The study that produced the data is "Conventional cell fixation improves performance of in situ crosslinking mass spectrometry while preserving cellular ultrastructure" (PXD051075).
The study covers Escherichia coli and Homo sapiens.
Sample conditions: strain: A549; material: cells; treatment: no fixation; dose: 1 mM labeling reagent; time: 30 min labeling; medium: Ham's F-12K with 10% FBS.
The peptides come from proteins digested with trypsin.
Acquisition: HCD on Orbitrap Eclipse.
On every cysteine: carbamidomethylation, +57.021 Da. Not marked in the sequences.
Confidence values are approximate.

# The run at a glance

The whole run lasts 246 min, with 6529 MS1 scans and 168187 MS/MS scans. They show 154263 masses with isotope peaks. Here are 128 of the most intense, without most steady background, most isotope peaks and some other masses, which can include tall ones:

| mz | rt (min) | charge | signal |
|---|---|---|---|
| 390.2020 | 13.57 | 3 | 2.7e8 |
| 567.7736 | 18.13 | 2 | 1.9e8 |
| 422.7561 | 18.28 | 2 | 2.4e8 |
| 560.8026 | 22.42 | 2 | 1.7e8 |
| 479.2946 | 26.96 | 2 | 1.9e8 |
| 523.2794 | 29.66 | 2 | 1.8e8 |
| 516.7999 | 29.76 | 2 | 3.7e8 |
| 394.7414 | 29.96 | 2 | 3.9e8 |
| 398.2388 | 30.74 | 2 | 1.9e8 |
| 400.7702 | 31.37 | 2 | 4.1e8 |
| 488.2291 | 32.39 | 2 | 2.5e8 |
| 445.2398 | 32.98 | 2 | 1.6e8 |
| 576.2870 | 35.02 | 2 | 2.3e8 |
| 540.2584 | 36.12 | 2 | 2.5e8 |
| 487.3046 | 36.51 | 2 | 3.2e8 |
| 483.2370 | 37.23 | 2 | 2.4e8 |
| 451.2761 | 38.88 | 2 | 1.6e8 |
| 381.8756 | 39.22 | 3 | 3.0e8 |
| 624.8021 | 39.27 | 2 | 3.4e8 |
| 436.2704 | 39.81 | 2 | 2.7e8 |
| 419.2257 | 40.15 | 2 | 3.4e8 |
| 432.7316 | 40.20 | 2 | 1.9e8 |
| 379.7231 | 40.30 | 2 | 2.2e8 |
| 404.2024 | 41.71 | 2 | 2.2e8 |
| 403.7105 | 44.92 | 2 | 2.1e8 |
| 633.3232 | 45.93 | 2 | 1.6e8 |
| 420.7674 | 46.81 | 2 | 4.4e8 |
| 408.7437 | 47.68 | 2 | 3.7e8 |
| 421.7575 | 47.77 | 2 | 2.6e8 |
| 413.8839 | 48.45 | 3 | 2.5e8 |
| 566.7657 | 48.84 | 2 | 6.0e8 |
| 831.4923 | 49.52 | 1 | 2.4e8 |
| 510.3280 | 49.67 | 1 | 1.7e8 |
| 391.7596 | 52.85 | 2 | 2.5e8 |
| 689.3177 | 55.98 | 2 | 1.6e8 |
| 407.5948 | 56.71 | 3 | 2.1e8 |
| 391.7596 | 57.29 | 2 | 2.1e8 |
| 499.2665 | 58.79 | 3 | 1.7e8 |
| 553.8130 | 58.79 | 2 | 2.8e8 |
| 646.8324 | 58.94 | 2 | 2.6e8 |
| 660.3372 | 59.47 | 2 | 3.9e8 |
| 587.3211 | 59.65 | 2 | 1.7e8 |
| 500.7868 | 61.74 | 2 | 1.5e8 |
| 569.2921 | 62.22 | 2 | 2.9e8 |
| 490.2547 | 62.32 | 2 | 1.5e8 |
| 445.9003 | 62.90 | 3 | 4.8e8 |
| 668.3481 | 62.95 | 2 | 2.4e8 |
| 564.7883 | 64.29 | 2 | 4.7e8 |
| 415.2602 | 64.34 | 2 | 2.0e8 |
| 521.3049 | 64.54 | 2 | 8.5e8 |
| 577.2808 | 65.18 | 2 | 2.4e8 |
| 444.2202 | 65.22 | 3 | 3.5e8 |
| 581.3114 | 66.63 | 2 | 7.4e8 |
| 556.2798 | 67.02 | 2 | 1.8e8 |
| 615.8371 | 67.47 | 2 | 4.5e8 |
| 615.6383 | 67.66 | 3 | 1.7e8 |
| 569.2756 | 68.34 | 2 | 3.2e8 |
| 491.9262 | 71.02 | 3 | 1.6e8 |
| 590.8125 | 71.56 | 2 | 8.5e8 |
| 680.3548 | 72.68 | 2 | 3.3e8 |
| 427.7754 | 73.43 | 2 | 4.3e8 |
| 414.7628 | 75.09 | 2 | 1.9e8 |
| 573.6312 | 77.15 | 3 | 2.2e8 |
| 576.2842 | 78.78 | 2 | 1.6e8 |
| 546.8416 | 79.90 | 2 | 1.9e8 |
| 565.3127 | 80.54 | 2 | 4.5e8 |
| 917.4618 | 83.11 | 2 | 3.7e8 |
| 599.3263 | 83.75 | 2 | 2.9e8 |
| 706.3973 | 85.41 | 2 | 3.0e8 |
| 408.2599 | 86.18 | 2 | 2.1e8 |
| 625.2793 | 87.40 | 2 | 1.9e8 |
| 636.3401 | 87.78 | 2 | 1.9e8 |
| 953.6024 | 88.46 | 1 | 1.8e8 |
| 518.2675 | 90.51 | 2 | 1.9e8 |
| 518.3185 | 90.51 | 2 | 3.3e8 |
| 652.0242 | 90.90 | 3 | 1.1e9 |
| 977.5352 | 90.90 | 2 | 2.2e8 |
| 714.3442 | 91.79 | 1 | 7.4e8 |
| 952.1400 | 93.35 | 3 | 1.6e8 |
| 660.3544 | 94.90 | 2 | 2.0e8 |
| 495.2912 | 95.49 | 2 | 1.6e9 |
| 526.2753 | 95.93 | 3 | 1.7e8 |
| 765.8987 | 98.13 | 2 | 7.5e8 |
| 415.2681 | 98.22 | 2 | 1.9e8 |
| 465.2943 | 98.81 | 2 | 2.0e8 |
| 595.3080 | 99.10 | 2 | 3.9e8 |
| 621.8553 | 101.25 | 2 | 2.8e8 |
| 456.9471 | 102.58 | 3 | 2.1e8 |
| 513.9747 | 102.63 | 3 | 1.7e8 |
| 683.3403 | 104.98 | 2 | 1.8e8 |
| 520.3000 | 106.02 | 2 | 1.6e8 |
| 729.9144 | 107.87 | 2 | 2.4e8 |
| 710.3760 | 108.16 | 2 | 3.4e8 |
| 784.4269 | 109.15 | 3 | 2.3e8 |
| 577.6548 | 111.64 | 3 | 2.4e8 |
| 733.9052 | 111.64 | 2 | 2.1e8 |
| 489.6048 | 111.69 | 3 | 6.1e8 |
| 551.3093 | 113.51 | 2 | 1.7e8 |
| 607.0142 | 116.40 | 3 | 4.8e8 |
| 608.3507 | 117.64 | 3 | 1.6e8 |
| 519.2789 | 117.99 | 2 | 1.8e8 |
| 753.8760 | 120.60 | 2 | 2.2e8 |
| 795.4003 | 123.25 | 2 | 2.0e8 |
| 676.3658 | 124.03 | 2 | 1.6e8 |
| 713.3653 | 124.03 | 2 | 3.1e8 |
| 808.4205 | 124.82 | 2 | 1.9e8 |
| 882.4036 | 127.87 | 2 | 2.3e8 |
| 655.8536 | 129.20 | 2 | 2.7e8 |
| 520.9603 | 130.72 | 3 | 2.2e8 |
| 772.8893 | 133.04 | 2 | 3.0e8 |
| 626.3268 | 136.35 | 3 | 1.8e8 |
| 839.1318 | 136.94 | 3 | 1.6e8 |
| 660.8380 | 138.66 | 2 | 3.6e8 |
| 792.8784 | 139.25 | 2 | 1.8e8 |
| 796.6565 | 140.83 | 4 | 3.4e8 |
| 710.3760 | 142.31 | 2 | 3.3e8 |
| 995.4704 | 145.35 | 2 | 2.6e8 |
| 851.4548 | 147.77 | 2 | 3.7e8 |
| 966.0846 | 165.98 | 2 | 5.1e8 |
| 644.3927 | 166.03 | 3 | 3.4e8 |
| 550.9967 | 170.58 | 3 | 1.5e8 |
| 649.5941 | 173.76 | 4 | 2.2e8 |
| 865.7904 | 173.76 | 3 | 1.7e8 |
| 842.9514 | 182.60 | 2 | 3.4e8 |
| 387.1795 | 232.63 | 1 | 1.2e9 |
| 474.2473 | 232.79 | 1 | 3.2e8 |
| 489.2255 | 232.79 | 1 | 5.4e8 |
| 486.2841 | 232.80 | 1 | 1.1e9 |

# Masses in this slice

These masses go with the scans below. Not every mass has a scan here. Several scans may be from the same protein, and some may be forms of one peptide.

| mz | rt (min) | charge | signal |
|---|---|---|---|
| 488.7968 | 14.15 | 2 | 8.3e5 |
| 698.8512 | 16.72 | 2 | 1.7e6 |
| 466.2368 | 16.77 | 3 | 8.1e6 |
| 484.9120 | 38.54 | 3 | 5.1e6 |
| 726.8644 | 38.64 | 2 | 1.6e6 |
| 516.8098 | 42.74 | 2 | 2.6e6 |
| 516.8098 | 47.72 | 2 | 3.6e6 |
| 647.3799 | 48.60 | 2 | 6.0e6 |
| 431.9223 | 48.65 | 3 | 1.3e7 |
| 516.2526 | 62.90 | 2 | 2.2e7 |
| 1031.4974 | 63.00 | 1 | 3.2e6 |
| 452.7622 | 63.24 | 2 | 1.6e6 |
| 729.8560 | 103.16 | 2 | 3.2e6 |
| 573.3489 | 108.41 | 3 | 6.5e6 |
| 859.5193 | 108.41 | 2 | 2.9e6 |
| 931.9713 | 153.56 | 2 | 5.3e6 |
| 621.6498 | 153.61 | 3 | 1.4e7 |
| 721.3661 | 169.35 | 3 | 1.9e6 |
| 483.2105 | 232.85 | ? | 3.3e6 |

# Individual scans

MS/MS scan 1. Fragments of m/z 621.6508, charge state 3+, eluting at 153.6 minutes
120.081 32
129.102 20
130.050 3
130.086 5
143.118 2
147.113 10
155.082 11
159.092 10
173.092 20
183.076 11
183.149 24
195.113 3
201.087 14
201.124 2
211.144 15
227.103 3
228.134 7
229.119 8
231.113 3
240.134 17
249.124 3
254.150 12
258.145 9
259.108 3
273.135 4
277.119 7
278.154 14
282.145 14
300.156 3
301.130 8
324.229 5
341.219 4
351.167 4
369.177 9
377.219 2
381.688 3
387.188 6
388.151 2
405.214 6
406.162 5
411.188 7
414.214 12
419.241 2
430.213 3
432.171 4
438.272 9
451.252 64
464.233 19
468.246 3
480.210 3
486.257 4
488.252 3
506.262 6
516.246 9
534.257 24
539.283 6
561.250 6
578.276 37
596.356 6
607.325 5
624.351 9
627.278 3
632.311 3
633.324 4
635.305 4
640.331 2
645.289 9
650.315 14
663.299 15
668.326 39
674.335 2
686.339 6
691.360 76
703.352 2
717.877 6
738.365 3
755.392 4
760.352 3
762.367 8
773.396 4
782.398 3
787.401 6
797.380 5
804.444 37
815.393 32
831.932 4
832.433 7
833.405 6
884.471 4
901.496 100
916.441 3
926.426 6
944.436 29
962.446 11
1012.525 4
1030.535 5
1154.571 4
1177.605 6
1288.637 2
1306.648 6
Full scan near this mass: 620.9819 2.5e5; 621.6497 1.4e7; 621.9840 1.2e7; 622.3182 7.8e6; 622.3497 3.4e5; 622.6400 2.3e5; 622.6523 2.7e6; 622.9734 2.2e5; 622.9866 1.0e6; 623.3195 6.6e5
Explained peaks: 147.113 y1, 278.154 y2, 464.233 y3, 578.276 y4, 691.360 y5, 804.444 y6, 901.496 y7, 451.252 y7 2+, 1030.535 y8, 1177.605 y9, 1306.648 y10, 717.877 y11 2+, 782.398 y12 2+, 831.932 y13 2+, 201.087 b2, 300.156 b3, 686.339 b6, 833.405 b7, 962.446 b8, 129.102 y1-H2O, 130.086 y1-NH3, 561.250 y4-NH3, 674.335 y5-NH3, 884.471 y7-NH3, 1012.525 y8-H2O, 1288.637 y10-H2O, 773.396 y12-H2O 2+, 183.076 b2-H2O, 282.145 b3-H2O, 411.188 b4-H2O, 539.283 b5-H2O, 668.326 b6-H2O, 815.393 b7-H2O, 944.436 b8-H2O, 1154.571 b10-H2O, 173.092 a2, 183.149 internal PL-CO, 201.124 internal VE-CO, 211.144 internal PL, 227.103 internal EP, 228.134 internal LN, 229.119 internal VE, 240.134 internal EK-H2O, 249.124 internal EF-CO, 258.145 internal EK, 259.108 internal EF-H2O, 273.135 internal NW-CO, 277.119 internal EF, 301.130 internal NW, 324.229 internal PLL, 341.219 internal LLN, 369.177 internal EKE-H2O, 387.188 internal EKE, 388.151 internal EFE-H2O, 405.214 internal KEF, 406.162 internal EFE, 414.214 internal LNW, 432.171 internal NWM, 438.272 internal PLLN, 486.257 internal VEKE, 534.257 internal EKEF, 624.351 internal PLLNW, 755.392 internal PLLNWM, 120.081 imm F, 159.092 imm W, 832.433 y13 2+ 13C
Shortlist:
1) EAVEKEFEPLLNWMK (99%)
Protein: Endoplasmin (HSP90B1, P14625)

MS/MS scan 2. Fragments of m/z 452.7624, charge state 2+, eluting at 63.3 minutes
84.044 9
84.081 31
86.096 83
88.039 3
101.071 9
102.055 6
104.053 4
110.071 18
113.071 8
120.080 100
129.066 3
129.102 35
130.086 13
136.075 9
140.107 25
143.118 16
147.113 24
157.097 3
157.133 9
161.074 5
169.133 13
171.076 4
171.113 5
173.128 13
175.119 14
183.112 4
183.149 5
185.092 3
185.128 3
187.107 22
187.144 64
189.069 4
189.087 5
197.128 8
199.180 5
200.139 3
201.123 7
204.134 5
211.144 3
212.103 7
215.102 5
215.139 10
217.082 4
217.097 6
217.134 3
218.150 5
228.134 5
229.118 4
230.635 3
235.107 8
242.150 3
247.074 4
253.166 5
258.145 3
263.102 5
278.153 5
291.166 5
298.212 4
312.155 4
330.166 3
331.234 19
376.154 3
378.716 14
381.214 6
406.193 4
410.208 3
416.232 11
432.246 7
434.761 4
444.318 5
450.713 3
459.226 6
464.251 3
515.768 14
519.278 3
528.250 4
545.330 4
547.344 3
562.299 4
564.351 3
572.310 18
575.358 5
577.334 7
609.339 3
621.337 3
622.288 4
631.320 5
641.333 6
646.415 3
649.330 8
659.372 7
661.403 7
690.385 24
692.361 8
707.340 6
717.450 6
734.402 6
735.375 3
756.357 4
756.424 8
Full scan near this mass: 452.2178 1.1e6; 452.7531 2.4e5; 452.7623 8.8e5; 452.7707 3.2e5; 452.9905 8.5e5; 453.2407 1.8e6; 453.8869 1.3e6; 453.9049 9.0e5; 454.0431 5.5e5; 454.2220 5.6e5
Explained peaks: 147.113 y1, 331.234 y2, 444.318 y3, 575.358 y4, 690.385 y5, 215.139 b2, 330.166 b3, 129.102 y1-H2O, 130.086 y1-NH3, 197.128 b2-H2O, 312.155 b3-H2O, 187.144 a2, 84.081 imm K-NH3, 86.096 imm L/I, 88.039 imm D, 104.053 imm M
Shortlist:
1) TLDMIK(prop)K (75%)
Protein: Endoplasmin (HSP90B1, P14625) (or a close relative), if the peptide is right

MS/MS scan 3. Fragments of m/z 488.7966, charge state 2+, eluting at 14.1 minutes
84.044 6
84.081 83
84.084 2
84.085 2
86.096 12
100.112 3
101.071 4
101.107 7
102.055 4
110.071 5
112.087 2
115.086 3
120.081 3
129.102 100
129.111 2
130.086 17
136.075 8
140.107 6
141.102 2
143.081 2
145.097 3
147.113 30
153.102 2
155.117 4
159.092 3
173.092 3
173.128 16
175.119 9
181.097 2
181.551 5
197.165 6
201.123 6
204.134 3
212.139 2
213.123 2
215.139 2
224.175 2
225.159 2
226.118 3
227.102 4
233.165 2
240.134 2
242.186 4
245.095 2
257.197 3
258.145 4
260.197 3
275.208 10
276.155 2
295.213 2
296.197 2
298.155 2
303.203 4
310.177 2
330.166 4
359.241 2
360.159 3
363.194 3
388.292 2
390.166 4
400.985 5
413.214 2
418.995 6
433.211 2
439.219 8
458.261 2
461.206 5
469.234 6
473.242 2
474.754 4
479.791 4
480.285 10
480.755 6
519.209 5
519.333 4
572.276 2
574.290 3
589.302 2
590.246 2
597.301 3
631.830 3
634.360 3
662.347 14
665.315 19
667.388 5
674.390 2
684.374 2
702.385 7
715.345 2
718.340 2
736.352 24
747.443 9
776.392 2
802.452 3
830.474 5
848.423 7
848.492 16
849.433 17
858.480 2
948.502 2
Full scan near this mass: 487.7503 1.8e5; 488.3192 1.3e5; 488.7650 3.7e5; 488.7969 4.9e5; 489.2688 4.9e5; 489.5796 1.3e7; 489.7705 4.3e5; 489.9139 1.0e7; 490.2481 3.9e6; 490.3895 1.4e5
Explained peaks: 147.113 y1, 275.208 y2, 388.292 y3, 519.333 y4, 634.360 y5, 747.443 y6, 848.492 y7, 458.261 b4, 589.302 b5, 702.385 b6, 830.474 b7, 129.102 y1-H2O, 130.086 y1-NH3, 257.197 y2-H2O, 212.139 b2-H2O, 213.123 b2-NH3, 572.276 b5-NH3, 684.374 b6-H2O, 101.107 a1, 674.390 a6, 479.791 precursor-H2O 2+, 480.285 precursor-NH3 2+, 330.166 internal TLD, 360.159 internal LDM, 461.206 internal TLDM, 473.242 internal LDMI, 84.081 imm K-NH3, 86.096 imm L/I
Shortlist:
1) KTLDMIKK (99%)
Protein: Endoplasmin (HSP90B1, P14625) (or a close relative)
Further peaks fit a co-eluting peptide: KLAPEYEK [z=2] - 242.186 b2, 276.155 y2, 439.219 y3, 665.315 y5, 736.352 y6, 849.433 y7

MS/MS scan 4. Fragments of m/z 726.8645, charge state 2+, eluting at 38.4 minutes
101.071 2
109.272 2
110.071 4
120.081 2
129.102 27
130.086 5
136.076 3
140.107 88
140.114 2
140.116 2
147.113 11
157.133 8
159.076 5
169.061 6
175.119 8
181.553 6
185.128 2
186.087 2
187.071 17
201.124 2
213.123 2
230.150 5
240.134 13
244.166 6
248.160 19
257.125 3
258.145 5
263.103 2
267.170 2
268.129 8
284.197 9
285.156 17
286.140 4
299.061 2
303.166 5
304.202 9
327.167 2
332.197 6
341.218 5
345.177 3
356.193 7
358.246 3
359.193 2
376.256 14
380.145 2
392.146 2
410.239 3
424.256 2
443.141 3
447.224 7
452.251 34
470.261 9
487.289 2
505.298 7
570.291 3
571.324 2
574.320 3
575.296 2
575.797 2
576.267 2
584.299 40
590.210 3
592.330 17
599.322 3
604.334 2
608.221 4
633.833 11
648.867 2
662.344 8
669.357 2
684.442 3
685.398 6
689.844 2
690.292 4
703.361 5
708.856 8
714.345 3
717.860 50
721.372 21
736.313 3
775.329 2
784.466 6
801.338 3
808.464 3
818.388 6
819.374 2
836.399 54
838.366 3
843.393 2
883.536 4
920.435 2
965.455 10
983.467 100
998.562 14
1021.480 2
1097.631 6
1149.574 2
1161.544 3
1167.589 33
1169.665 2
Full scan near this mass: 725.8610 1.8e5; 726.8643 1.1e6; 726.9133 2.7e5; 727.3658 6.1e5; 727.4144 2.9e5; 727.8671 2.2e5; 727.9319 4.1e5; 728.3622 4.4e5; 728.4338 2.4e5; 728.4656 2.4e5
Explained peaks: 147.113 y1, 248.160 y2, 376.256 y3, 505.298 y4, 592.330 y5, 721.372 y6, 836.399 y7, 983.467 y8, 1167.589 y9, 584.299 y9 2+, 633.833 y10 2+, 662.344 y11 2+, 187.071 b2, 286.140 b3, 470.261 b4, 129.102 y1-H2O, 130.086 y1-NH3, 230.150 y2-H2O, 358.246 y3-H2O, 487.289 y4-H2O, 574.320 y5-H2O, 703.361 y6-H2O, 818.388 y7-H2O, 819.374 y7-NH3, 965.455 y8-H2O, 1149.574 y9-H2O, 169.061 b2-H2O, 268.129 b3-H2O, 452.251 b4-H2O, 599.322 b5-H2O, 714.345 b6-H2O, 843.393 b7-H2O, 159.076 a2, 258.145 a3, 717.860 precursor-H2O 2+, 263.103 internal FD, 284.197 internal VK(prop), 304.202 internal K(prop)F-CO, 327.167 internal SEK-H2O, 332.197 internal K(prop)F, 341.218 internal GVK(prop), 345.177 internal SEK, 359.193 internal EKT, 392.146 internal FDE, 447.224 internal K(prop)FD, 576.267 internal K(prop)FDE, 120.081 imm F
Shortlist:
1) EGVK(prop)FDESEKTK (90%)
Protein: Endoplasmin (HSP90B1, P14625)

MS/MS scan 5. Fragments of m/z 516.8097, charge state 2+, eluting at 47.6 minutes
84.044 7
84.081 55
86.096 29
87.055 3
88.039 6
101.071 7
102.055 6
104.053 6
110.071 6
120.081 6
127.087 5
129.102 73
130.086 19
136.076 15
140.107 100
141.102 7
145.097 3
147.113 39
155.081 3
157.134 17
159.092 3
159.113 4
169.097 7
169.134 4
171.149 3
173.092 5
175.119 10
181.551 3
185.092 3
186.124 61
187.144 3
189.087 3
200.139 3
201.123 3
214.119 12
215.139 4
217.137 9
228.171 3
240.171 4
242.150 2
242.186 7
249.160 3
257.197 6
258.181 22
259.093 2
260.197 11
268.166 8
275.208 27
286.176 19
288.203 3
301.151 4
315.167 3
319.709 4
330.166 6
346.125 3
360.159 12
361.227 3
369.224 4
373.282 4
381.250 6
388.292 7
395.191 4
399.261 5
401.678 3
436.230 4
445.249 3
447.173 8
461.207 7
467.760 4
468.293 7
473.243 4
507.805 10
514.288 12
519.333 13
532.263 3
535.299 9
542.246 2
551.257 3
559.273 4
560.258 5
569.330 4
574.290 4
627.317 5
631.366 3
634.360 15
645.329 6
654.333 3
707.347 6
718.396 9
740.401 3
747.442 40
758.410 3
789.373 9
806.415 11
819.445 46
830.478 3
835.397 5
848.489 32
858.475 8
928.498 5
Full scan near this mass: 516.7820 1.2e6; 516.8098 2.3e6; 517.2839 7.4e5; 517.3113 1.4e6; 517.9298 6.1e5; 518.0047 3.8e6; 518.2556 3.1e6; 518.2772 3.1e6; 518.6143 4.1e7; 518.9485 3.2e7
Compared with scan 3, this peptide measures about 56.03 Da heavier. Recurring here: scan 3's y1, y2, y3, y4, y5, y6 and y7. Moved by the same mass: scan 3's b4 to 514.288, b5 to 645.329, b6 to 758.410.
Explained peaks: 147.113 y1, 275.208 y2, 388.292 y3, 519.333 y4, 634.360 y5, 747.442 y6, 848.489 y7, 286.176 b2, 399.261 b3, 514.288 b4, 645.329 b5, 758.410 b6, 129.102 y1-H2O, 130.086 y1-NH3, 257.197 y2-H2O, 830.478 y7-H2O, 268.166 b2-H2O, 381.250 b3-H2O, 627.317 b5-H2O, 740.401 b6-H2O, 157.134 a1, 258.181 a2, 507.805 precursor-H2O 2+, 330.166 internal TLD, 360.159 internal LDM, 461.207 internal TLDM, 473.243 internal LDMI, 84.081 imm K-NH3, 86.096 imm L/I, 88.039 imm D, 104.053 imm M
Shortlist:
1) K(prop)TLDMIKK (80%)
2) (prop)-KTLDMIKK (10%)
The fragments leave the site open.
Protein: Endoplasmin (HSP90B1, P14625) (or a close relative)

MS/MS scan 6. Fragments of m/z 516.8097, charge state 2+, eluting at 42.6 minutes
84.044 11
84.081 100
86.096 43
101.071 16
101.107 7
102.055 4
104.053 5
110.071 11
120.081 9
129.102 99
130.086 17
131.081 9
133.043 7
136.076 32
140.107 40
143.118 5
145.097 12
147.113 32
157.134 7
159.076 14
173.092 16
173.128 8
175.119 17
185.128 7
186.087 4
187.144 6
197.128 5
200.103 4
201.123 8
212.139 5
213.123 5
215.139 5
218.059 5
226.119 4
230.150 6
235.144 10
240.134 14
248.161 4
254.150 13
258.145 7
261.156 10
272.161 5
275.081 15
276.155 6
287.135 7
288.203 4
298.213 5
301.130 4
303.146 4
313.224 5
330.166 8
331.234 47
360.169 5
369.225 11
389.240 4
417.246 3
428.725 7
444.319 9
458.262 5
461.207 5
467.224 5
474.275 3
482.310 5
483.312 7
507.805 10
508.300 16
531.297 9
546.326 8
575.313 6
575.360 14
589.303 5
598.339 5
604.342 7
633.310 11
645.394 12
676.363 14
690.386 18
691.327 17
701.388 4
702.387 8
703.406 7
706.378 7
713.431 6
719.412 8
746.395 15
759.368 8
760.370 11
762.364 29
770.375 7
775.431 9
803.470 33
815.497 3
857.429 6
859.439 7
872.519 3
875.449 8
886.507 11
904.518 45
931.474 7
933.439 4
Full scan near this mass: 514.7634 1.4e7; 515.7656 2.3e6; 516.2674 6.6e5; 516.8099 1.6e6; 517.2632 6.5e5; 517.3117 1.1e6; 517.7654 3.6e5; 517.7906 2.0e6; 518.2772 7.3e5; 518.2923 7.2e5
Against scan 3, this peptide measures about 56.03 Da heavier. The peaks in common include scan 3's b4, b5, b6 and y1. Moved by the same mass: that scan's b7 to 886.507, y2 to 331.234, y3 to 444.319, y4 to 575.360, y5 to 690.386.
Explained peaks: 147.113 y1, 331.234 y2, 444.319 y3, 575.360 y4, 690.386 y5, 803.470 y6, 904.518 y7, 230.150 b2, 458.262 b4, 589.303 b5, 702.387 b6, 886.507 b7, 129.102 y1-H2O, 130.086 y1-NH3, 313.224 y2-H2O, 212.139 b2-H2O, 213.123 b2-NH3, 101.107 a1, 507.805 precursor-H2O 2+, 508.300 precursor-NH3 2+, 330.166 internal TLD, 461.207 internal TLDM, 84.081 imm K-NH3, 86.096 imm L/I, 104.053 imm M
Shortlist:
1) KTLDMIK(prop)K (90%)
Protein: Endoplasmin (HSP90B1, P14625) (or a close relative)

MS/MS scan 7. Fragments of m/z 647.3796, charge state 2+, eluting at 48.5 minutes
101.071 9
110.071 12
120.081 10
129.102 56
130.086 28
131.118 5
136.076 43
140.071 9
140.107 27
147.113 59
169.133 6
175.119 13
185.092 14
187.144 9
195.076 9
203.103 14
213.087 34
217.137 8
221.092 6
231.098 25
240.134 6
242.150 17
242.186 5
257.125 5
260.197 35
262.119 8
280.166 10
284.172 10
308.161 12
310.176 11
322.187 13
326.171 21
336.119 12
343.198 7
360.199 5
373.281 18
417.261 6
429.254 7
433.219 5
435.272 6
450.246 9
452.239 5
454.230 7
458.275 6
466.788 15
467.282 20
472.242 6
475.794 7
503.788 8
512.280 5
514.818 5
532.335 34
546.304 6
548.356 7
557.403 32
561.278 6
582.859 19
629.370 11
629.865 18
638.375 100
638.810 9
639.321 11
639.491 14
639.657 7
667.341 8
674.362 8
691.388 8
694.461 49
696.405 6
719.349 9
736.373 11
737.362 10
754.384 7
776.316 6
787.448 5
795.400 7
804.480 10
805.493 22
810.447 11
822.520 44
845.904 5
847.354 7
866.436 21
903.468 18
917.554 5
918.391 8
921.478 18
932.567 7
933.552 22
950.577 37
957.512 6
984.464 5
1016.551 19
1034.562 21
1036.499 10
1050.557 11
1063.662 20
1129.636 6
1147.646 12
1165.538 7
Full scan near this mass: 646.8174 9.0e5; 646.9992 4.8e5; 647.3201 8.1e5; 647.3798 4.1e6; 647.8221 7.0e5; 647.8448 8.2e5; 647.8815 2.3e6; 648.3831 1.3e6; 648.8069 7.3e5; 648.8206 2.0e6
Explained peaks: 147.113 y1, 260.197 y2, 373.281 y3, 557.403 y4, 694.461 y5, 822.520 y6, 950.577 y7, 475.794 y7 2+, 1063.662 y8, 532.335 y8 2+, 582.859 y9 2+, 231.098 b2, 472.242 b4, 737.362 b6, 921.478 b7, 1034.562 b8, 1147.646 b9, 129.102 y1-H2O, 130.086 y1-NH3, 242.186 y2-H2O, 805.493 y6-NH3, 933.552 y7-NH3, 467.282 y7-NH3 2+, 213.087 b2-H2O, 326.171 b3-H2O, 454.230 b4-H2O, 719.349 b6-H2O, 903.468 b7-H2O, 452.239 b7-H2O 2+, 1016.551 b8-H2O, 1129.636 b9-H2O, 203.103 a2, 638.375 precursor-H2O 2+, 242.150 internal LQ, 257.125 internal QQ, 322.187 internal HK(prop), 343.198 internal TLQ, 435.272 internal HK(prop)L, 450.246 internal QHK(prop), 548.356 internal HK(prop)LL, 101.071 imm Q, 110.071 imm H
Shortlist:
1) ETLQQHK(prop)LLK (90%)
Protein: Endoplasmin (HSP90B1, P14625) (or a close relative)

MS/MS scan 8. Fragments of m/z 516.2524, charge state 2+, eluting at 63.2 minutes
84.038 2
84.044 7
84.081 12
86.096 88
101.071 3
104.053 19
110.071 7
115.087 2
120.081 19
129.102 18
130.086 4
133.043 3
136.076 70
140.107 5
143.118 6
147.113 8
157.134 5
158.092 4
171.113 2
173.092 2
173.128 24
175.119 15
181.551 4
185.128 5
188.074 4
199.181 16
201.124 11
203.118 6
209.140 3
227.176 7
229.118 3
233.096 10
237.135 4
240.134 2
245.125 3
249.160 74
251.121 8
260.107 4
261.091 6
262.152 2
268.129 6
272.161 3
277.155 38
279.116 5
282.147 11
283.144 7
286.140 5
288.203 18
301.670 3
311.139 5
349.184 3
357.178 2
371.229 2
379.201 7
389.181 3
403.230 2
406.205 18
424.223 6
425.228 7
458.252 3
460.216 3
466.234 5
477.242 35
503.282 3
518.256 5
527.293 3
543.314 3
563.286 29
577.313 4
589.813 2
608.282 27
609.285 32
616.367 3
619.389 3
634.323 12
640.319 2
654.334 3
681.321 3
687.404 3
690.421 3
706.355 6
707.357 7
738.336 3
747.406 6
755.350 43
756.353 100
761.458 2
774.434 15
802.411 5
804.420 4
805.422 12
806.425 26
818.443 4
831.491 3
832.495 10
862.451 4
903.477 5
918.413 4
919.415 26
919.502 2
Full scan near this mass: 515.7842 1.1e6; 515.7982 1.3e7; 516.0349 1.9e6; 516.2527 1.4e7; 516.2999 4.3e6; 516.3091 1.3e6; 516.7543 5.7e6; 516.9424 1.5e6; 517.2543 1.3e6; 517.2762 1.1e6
Explained peaks: 175.119 y1, 262.152 y2, 349.184 y3, 406.205 y4, 477.242 y5, 608.282 y6, 755.350 y7, 918.413 y8, 277.155 b2, 424.223 b3, 158.092 y1-NH3, 245.125 y2-NH3, 389.181 y4-NH3, 460.216 y5-NH3, 249.160 a2, 251.121 internal FM-CO, 279.116 internal FM, 283.144 internal YF-CO, 311.139 internal YF, 86.096 imm L/I, 104.053 imm M, 120.081 imm F, 136.076 imm Y
Shortlist:
1) IYFMAGSSR (99%)
Protein: Endoplasmin (HSP90B1, P14625)
Further peaks fit a co-eluting peptide: MQKEITALAPSTMK [z=3] - 147.113 y1, 260.107 b2, 379.201 y3, 466.234 y4, 563.286 y5, 634.323 y6, 747.406 y7, 802.411 b7, 818.443 y8

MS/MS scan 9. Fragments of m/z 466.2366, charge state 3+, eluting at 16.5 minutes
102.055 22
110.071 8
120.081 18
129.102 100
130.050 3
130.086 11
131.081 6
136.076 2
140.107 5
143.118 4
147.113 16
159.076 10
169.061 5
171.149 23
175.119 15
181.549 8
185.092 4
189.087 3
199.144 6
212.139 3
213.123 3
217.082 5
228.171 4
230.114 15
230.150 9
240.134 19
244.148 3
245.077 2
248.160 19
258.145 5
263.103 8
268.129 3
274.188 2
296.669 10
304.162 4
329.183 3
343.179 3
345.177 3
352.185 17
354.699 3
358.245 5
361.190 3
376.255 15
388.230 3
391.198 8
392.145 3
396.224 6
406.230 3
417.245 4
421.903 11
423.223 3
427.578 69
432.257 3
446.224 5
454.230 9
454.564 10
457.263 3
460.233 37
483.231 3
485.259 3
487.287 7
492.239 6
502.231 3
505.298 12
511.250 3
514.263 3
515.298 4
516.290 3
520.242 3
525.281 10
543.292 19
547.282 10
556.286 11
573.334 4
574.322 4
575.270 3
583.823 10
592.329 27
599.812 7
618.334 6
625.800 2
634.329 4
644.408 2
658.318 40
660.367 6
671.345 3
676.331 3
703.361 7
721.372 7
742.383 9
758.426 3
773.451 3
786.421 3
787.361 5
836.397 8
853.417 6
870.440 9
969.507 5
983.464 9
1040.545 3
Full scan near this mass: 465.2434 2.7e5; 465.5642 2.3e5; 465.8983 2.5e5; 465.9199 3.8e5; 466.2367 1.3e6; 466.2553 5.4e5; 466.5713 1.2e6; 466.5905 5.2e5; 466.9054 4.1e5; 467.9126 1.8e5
Relative to scan 4, the neutral mass is about 56.03 Da lighter. Shared peaks include that scan's y1, y2, y3, y4, y5, y6, y7 and y8. Shifted by that mass, divided by the ion's charge: that scan's y9 2+ to 556.286, y11 2+ to 634.329.
Explained peaks: 147.113 y1, 248.160 y2, 376.255 y3, 505.298 y4, 592.329 y5, 296.669 y5 2+, 721.372 y6, 361.190 y6 2+, 836.397 y7, 983.464 y8, 492.239 y8 2+, 556.286 y9 2+, 634.329 y11 2+, 423.223 y11 3+, 676.331 b6, 575.270 b10 2+, 625.800 b11 2+, 129.102 y1-H2O, 130.086 y1-NH3, 230.150 y2-H2O, 358.245 y3-H2O, 487.287 y4-H2O, 244.148 y4-H2O 2+, 574.322 y5-H2O, 703.361 y6-H2O, 352.185 y6-H2O 2+, 483.231 y8-H2O 2+, 547.282 y9-H2O 2+, 169.061 b2-H2O, 268.129 b3-H2O, 396.224 b4-H2O, 543.292 b5-H2O, 658.318 b6-H2O, 787.361 b7-H2O, 102.055 a1, 159.076 a2, 258.145 a3, 460.233 precursor-H2O 3+, 189.087 internal ES-CO, 217.082 internal ES, 228.171 internal VK, 245.077 internal DE, 263.103 internal FD, 345.177 internal SEK, 391.198 internal KFD, 392.145 internal FDE, 432.257 internal GVKF, 446.224 internal SEKT, 520.242 internal KFDE, 120.081 imm F
Shortlist:
1) EGVKFDESEKTK (99%)
Protein: Endoplasmin (HSP90B1, P14625)

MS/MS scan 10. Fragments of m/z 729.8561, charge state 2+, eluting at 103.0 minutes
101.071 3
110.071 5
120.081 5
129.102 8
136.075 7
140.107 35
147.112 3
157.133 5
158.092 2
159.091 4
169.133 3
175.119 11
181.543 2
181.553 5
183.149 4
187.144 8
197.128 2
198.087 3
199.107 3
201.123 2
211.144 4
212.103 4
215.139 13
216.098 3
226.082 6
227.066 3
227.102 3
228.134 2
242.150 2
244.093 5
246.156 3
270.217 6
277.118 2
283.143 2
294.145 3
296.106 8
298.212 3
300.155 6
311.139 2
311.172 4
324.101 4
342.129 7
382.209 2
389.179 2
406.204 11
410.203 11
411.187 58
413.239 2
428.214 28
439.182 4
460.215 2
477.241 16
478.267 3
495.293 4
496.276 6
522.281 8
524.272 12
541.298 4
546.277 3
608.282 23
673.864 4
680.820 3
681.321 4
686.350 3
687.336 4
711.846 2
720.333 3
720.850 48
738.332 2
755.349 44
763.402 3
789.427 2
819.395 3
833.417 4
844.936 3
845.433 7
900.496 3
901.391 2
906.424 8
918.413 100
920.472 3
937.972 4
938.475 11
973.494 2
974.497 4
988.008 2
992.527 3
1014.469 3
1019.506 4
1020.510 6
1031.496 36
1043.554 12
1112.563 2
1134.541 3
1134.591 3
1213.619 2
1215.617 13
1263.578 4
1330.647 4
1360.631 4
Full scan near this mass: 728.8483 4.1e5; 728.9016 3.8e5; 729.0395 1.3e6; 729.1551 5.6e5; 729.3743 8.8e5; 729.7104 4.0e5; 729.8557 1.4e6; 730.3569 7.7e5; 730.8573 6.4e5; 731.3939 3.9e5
Compared with scan 8, the neutral mass is about 427.21 Da heavier. Recurring here: that scan's y1, y4, y5, y6, y7 and y8.
Explained peaks: 175.119 y1, 406.204 y4, 477.241 y5, 608.282 y6, 755.349 y7, 918.413 y8, 1031.496 y9, 1215.617 y10, 1330.647 y11, 244.093 b2, 428.214 b3, 541.298 b4, 158.092 y1-NH3, 389.179 y4-NH3, 460.215 y5-NH3, 901.391 y8-NH3, 1014.469 y9-NH3, 226.082 b2-H2O, 227.066 b2-NH3, 410.203 b3-H2O, 411.187 b3-NH3, 524.272 b4-NH3, 686.350 b5-H2O, 687.336 b5-NH3, 833.417 b6-H2O, 101.071 a1, 216.098 a2, 720.850 precursor-H2O 2+, 270.217 internal K(prop)I-CO, 283.143 internal YF-CO, 298.212 internal K(prop)I, 300.155 internal DK(prop), 311.139 internal YF, 413.239 internal DK(prop)I, 120.081 imm F, 136.075 imm Y
Shortlist:
1) QDK(prop)IYFMAGSSR (90%)
Protein: Endoplasmin (HSP90B1, P14625)

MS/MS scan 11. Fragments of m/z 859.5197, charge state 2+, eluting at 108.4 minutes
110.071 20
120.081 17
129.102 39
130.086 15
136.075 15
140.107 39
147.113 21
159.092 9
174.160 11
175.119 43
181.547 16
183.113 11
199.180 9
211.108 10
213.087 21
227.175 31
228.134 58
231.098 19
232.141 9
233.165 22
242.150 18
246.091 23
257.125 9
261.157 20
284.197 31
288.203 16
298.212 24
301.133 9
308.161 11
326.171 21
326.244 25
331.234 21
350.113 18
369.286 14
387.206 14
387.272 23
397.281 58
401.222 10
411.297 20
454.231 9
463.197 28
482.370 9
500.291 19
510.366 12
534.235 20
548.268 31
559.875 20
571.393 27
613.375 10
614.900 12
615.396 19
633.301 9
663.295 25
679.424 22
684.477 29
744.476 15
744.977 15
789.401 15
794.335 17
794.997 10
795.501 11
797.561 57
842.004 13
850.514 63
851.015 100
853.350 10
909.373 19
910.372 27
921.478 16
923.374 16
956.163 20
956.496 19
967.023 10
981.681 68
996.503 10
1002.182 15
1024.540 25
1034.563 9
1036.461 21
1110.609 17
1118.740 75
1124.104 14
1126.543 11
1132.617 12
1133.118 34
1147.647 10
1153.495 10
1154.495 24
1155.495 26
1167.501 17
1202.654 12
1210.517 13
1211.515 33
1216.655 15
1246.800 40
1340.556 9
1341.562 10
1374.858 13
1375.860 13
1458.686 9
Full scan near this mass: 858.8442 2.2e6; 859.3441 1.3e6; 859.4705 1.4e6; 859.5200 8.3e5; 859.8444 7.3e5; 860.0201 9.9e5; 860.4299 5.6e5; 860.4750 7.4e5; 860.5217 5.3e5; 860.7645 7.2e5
Compared with scan 7, the neutral mass is about 424.28 Da heavier. The peaks in common include scan 7's b2, b7, b8 and b9. Shifted by that mass: scan 7's y1 to 571.393 (y4 here), y2 to 684.477 (y5 here), y3 to 797.561 (y6 here), y4 to 981.681 (y7 here), y5 to 1118.740 (y8 here).
Explained peaks: 175.119 y1, 288.203 y2, 387.272 y3, 571.393 y4, 684.477 y5, 797.561 y6, 981.681 y7, 1118.740 y8, 559.875 y8 2+, 1246.800 y9, 1374.858 y10, 744.476 y11 2+, 794.997 y12 2+, 231.098 b2, 921.478 b7, 1034.563 b8, 1147.647 b9, 615.396 y9-NH3 2+, 679.424 y10-NH3 2+, 213.087 b2-H2O, 326.171 b3-H2O, 454.231 b4-H2O, 850.514 precursor-H2O 2+, 397.281 internal LK(prop)V, 411.297 internal K(prop)LL, 510.366 internal LLK(prop)V, 110.071 imm H, 744.977 y11 2+ 13C, 795.501 y12 2+ 13C, 851.015 precursor-H2O 2+ 13C, 1375.860 y10 13C
Shortlist:
1) ETLQQHK(prop)LLK(prop)VIR (90%)
Protein: Endoplasmin (HSP90B1, P14625) (or a close relative)

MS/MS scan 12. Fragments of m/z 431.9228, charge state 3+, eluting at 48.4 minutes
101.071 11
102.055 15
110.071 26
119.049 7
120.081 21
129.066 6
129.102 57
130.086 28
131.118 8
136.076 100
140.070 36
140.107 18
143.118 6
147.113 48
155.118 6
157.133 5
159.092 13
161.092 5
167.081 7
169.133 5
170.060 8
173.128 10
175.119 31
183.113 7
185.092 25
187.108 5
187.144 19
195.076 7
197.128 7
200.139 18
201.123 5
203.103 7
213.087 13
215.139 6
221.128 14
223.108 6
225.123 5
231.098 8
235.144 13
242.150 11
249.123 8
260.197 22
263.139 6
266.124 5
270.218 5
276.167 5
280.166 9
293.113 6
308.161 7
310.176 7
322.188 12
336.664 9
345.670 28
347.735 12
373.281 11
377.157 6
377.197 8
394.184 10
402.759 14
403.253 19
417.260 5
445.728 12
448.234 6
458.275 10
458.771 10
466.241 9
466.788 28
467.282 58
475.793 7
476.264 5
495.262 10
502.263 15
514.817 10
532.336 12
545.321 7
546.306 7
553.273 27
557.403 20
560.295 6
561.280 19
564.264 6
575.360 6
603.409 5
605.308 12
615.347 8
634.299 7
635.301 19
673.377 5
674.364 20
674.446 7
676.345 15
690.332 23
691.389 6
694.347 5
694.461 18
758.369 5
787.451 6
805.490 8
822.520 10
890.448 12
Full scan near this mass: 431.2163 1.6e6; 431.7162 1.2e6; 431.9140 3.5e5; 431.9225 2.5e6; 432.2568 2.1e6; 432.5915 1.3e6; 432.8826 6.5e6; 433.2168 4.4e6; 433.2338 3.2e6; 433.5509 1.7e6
The same neutral mass as scan 7, in a different charge state and at about the same time. Recurring here: that scan's y1, y2, y3, y4, y5, y6, y7 2+ and y8 2+.
Explained peaks: 147.113 y1, 260.197 y2, 373.281 y3, 187.144 y3 2+, 557.403 y4, 694.461 y5, 347.735 y5 2+, 822.520 y6, 475.793 y7 2+, 532.336 y8 2+, 231.098 b2, 129.102 y1-H2O, 130.086 y1-NH3, 805.490 y6-NH3, 403.253 y6-NH3 2+, 467.282 y7-NH3 2+, 213.087 b2-H2O, 102.055 a1, 203.103 a2, 394.184 internal QQH, 101.071 imm Q, 110.071 imm H
Shortlist:
1) ETLQQHK(prop)LLK (90%)
Protein: Endoplasmin (HSP90B1, P14625) (or a close relative)

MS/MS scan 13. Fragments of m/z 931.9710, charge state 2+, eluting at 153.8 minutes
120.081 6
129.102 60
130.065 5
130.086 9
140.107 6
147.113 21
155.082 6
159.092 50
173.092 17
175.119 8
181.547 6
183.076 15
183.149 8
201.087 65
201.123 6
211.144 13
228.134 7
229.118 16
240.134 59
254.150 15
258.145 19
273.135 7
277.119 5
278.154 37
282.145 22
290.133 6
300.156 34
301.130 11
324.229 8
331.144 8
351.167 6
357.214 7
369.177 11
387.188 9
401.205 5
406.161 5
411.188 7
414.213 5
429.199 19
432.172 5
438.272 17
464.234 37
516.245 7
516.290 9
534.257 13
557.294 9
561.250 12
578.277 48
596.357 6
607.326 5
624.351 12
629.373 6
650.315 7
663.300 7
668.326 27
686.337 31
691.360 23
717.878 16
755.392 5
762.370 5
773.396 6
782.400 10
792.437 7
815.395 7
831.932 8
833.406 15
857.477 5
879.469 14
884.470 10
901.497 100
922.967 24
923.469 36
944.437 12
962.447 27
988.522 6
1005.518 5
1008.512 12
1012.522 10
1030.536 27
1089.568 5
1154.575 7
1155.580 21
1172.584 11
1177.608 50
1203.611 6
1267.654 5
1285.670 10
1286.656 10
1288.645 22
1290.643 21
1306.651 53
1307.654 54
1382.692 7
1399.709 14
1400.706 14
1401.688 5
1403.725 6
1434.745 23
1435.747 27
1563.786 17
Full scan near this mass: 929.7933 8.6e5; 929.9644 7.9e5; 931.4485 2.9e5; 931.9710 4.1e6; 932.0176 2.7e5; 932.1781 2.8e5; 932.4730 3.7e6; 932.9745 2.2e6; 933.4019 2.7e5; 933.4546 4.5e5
Same neutral mass as scan 1, at another charge and at about the same time. Recurring here: that scan's y5, y7, y8, y9, y10, y11 2+, y12 2+ and y13 2+.
Explained peaks: 147.113 y1, 278.154 y2, 464.234 y3, 578.277 y4, 691.360 y5, 901.497 y7, 1030.536 y8, 1177.608 y9, 1306.651 y10, 1434.745 y11, 717.878 y11 2+, 1563.786 y12, 782.400 y12 2+, 831.932 y13 2+, 201.087 b2, 300.156 b3, 429.199 b4, 557.294 b5, 686.337 b6, 833.406 b7, 962.447 b8, 1172.584 b10, 1285.670 b11, 1399.709 b12, 129.102 y1-H2O, 130.086 y1-NH3, 561.250 y4-NH3, 884.470 y7-NH3, 1012.522 y8-H2O, 1288.645 y10-H2O, 773.396 y12-H2O 2+, 183.076 b2-H2O, 282.145 b3-H2O, 411.188 b4-H2O, 668.326 b6-H2O, 815.395 b7-H2O, 944.437 b8-H2O, 1154.575 b10-H2O, 1267.654 b11-H2O, 1382.692 b12-NH3, 173.092 a2, 401.205 a4, 922.967 precursor-H2O 2+, 183.149 internal PL-CO, 201.123 internal VE-CO, 211.144 internal PL, 228.134 internal LN, 229.118 internal VE, 240.134 internal EK-H2O, 258.145 internal EK, 273.135 internal NW-CO, 277.119 internal EF, 301.130 internal NW, 324.229 internal PLL, 357.214 internal VEK, 369.177 internal EKE-H2O, 387.188 internal EKE, 406.161 internal EFE, 414.213 internal LNW, 432.172 internal NWM, 438.272 internal PLLN, 534.257 internal EKEF, 624.351 internal PLLNW, 755.392 internal PLLNWM, 120.081 imm F, 159.092 imm W, 923.469 precursor-H2O 2+ 13C, 1307.654 y10 13C, 1400.706 b12 13C, 1435.747 y11 13C
Shortlist:
1) EAVEKEFEPLLNWMK (99%)
Protein: Endoplasmin (HSP90B1, P14625)

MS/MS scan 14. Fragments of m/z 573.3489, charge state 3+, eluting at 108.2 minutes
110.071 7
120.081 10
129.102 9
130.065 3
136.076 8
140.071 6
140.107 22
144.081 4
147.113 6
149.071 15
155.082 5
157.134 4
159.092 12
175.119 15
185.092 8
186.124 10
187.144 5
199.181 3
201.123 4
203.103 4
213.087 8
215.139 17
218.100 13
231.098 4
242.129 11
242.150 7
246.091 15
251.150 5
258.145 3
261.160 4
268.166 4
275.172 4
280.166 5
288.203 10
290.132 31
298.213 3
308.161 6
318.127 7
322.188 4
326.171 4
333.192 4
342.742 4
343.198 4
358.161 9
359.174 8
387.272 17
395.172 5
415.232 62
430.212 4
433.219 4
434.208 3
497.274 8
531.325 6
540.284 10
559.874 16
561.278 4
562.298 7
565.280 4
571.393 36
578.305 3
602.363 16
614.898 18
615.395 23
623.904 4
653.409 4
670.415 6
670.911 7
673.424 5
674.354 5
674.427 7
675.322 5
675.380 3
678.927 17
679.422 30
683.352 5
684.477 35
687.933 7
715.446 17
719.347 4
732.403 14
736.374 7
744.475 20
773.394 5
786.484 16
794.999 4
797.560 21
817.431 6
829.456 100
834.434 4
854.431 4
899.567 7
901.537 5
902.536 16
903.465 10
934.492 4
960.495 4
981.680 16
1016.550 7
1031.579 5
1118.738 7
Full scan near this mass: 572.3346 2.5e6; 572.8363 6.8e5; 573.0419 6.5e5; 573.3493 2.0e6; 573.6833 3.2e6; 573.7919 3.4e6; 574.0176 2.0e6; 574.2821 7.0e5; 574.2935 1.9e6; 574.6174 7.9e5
The same neutral mass as scan 11, at another charge and at about the same time. The peaks in common include scan 11's y4, y5, y6, y7, y8, y8 2+, y11 2+ and y12 2+.
Explained peaks: 175.119 y1, 288.203 y2, 387.272 y3, 571.393 y4, 684.477 y5, 342.742 y5 2+, 797.560 y6, 981.680 y7, 1118.738 y8, 559.874 y8 2+, 623.904 y9 2+, 687.933 y10 2+, 744.475 y11 2+, 794.999 y12 2+, 231.098 b2, 615.395 y9-NH3 2+, 679.422 y10-NH3 2+, 786.484 y12-NH3 2+, 213.087 b2-H2O, 326.171 b3-H2O, 719.347 b6-H2O, 903.465 b7-H2O, 1016.550 b8-H2O, 203.103 a2, 343.198 internal TLQ, 578.305 internal QQHK(prop), 110.071 imm H
Shortlist:
1) ETLQQHK(prop)LLK(prop)VIR (90%)
Protein: Endoplasmin (HSP90B1, P14625) (or a close relative)

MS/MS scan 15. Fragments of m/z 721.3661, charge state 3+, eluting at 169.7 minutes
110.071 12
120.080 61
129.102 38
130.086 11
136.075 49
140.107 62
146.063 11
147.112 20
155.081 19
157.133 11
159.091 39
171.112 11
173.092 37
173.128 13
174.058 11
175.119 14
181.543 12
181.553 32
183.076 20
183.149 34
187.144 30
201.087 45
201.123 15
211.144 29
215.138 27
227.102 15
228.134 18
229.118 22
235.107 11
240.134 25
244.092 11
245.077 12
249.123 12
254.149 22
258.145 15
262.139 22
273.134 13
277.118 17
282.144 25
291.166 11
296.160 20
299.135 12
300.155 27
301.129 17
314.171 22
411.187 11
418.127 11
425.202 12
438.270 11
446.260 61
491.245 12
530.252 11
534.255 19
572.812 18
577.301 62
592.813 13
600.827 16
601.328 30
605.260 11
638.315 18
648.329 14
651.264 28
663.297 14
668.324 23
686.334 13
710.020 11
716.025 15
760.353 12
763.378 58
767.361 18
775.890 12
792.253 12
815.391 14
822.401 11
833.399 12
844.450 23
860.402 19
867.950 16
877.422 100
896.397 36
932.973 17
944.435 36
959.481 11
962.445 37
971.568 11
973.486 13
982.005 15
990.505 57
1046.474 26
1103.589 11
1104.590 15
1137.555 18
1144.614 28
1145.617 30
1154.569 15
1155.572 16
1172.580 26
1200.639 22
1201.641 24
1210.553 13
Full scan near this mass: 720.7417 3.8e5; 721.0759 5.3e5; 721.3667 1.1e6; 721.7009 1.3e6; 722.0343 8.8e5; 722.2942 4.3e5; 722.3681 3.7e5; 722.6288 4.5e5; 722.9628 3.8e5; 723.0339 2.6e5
Against scan 1, the neutral mass is about 299.15 Da heavier. Shared peaks include that scan's b2, b3, b6, b7, b8 and y1. Moved by the same mass: scan 1's y2 to 577.301 (y4 here), y3 to 763.378 (y5 here), y4 to 877.422 (y6 here), y5 to 990.505 (y7 here), y6 to 1103.589 (y8 here).
Explained peaks: 147.112 y1, 262.139 y2, 446.260 y3, 577.301 y4, 763.378 y5, 877.422 y6, 990.505 y7, 1103.589 y8, 1200.639 y9, 600.827 y9 2+, 201.087 b2, 300.155 b3, 686.334 b6, 833.399 b7, 962.445 b8, 530.252 b9 2+, 1172.580 b10, 129.102 y1-H2O, 130.086 y1-NH3, 860.402 y6-NH3, 973.486 y7-NH3, 183.076 b2-H2O, 282.144 b3-H2O, 411.187 b4-H2O, 668.324 b6-H2O, 815.391 b7-H2O, 944.435 b8-H2O, 1154.569 b10-H2O, 173.092 a2, 171.112 internal AV, 183.149 internal PL-CO, 201.123 internal VE-CO, 211.144 internal PL, 227.102 internal EP, 228.134 internal LN, 229.118 internal VE, 240.134 internal EK-H2O, 249.123 internal EF-CO, 258.145 internal EK, 273.134 internal NW-CO, 277.118 internal EF, 301.129 internal NW, 438.270 internal PLLN, 534.255 internal EKEF, 120.080 imm F, 159.091 imm W, 1104.590 y8 13C, 1155.572 b10-H2O 13C, 1201.641 y9 13C
Shortlist:
1) EAVEKEFEPLLNWMK(prop)DK (90%)
Protein: Endoplasmin (HSP90B1, P14625)

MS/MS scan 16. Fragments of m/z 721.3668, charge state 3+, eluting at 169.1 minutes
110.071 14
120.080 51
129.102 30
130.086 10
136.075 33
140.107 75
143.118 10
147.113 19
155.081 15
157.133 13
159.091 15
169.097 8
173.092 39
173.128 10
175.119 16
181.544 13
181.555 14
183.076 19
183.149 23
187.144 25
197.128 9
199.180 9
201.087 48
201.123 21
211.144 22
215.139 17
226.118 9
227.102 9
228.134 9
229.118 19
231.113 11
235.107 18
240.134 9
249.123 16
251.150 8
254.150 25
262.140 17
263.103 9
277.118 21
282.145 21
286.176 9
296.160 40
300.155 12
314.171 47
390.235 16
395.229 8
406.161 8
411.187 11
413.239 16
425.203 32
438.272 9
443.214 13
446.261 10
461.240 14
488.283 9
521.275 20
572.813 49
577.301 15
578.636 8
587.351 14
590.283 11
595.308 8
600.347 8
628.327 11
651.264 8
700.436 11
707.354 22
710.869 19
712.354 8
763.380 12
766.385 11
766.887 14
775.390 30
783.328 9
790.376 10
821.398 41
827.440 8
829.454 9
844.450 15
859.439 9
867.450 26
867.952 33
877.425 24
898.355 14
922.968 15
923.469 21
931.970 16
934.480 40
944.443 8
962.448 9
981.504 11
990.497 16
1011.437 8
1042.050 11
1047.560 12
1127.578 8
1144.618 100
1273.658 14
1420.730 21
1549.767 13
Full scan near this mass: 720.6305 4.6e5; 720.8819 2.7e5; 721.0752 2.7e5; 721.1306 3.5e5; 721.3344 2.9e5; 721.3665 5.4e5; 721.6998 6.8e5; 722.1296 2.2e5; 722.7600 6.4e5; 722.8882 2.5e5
The same precursor as scan 15. A modification may sit on another residue here, which would move the fragments between the two sites. Recurring here: scan 15's b2, b3, y1 and y2.
Explained peaks: 147.113 y1, 262.140 y2, 390.235 y3, 521.275 y4, 707.354 y5, 821.398 y6, 934.480 y7, 1047.560 y8, 1144.618 y9, 572.813 y9 2+, 1273.658 y10, 1420.730 y11, 710.869 y11 2+, 1549.767 y12, 775.390 y12 2+, 867.450 y13 2+, 931.970 y14 2+, 981.504 y15 2+, 201.087 b2, 300.155 b3, 129.102 y1-H2O, 130.086 y1-NH3, 628.327 y10-H2O 2+, 766.385 y12-H2O 2+, 922.968 y14-H2O 2+, 183.076 b2-H2O, 282.145 b3-H2O, 411.187 b4-H2O, 595.308 b5-H2O, 173.092 a2, 183.149 internal PL-CO, 201.123 internal VE-CO, 211.144 internal PL, 227.102 internal EP, 228.134 internal LN, 229.118 internal VE, 249.123 internal EF-CO, 277.118 internal EF, 286.176 internal EK(prop)-CO, 296.160 internal EK(prop)-H2O, 314.171 internal EK(prop), 395.229 internal VEK(prop)-H2O, 406.161 internal EFE, 413.239 internal VEK(prop), 425.203 internal EK(prop)E-H2O, 438.272 internal PLLN, 443.214 internal EK(prop)E, 461.240 internal K(prop)EF, 590.283 internal EK(prop)EF, 120.080 imm F, 159.091 imm W, 766.887 y12-H2O 2+ 13C, 867.952 y13 2+ 13C, 923.469 y14-H2O 2+ 13C
Shortlist:
1) EAVEK(prop)EFEPLLNWMKDK (90%)
Protein: Endoplasmin (HSP90B1, P14625)

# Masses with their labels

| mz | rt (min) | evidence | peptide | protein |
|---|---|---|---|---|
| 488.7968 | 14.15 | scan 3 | KTLDMIKK | HSP90B1 (or a close relative) |
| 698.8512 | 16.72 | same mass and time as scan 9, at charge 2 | EGVKFDESEKTK | HSP90B1 |
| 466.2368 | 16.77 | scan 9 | EGVKFDESEKTK | HSP90B1 |
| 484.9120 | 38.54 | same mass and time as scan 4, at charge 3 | EGVK(prop)FDESEKTK | HSP90B1 |
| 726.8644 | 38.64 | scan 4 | EGVK(prop)FDESEKTK | HSP90B1 |
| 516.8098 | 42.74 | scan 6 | KTLDMIK(prop)K | HSP90B1 (or a close relative) |
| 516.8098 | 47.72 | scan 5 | K(prop)TLDMIKK (site uncertain) | HSP90B1 (or a close relative) |
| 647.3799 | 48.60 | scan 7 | ETLQQHK(prop)LLK | HSP90B1 (or a close relative) |
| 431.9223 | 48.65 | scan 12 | ETLQQHK(prop)LLK | HSP90B1 (or a close relative) |
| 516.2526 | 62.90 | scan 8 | IYFMAGSSR | HSP90B1 |
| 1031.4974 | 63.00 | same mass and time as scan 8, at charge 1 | IYFMAGSSR | HSP90B1 |
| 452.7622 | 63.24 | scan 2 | TLDMIK(prop)K (uncertain) | HSP90B1 (or a close relative), if the peptide is right |
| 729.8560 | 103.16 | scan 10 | QDK(prop)IYFMAGSSR | HSP90B1 |
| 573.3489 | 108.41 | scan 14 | ETLQQHK(prop)LLK(prop)VIR | HSP90B1 (or a close relative) |
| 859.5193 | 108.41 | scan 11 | ETLQQHK(prop)LLK(prop)VIR | HSP90B1 (or a close relative) |
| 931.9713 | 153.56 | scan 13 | EAVEKEFEPLLNWMK | HSP90B1 |
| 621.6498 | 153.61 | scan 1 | EAVEKEFEPLLNWMK | HSP90B1 |
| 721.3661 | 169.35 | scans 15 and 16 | EAVEK(prop)EFEPLLNWMKDK | HSP90B1 |
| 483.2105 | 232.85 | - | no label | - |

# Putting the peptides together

- Scans 1, 3, 4, 5, 6, 7, 8, 9, 10, 11, 12, 13, 14, 15 and 16: 8 peptides of Endoplasmin (HSP90B1, P14625). These scans cover residues 449-461, 467-474, 535-546, 594-605 and 609-625 of its 803 residues. 3 of the peptides could also come from a close relative. Scan 2 may belong here too.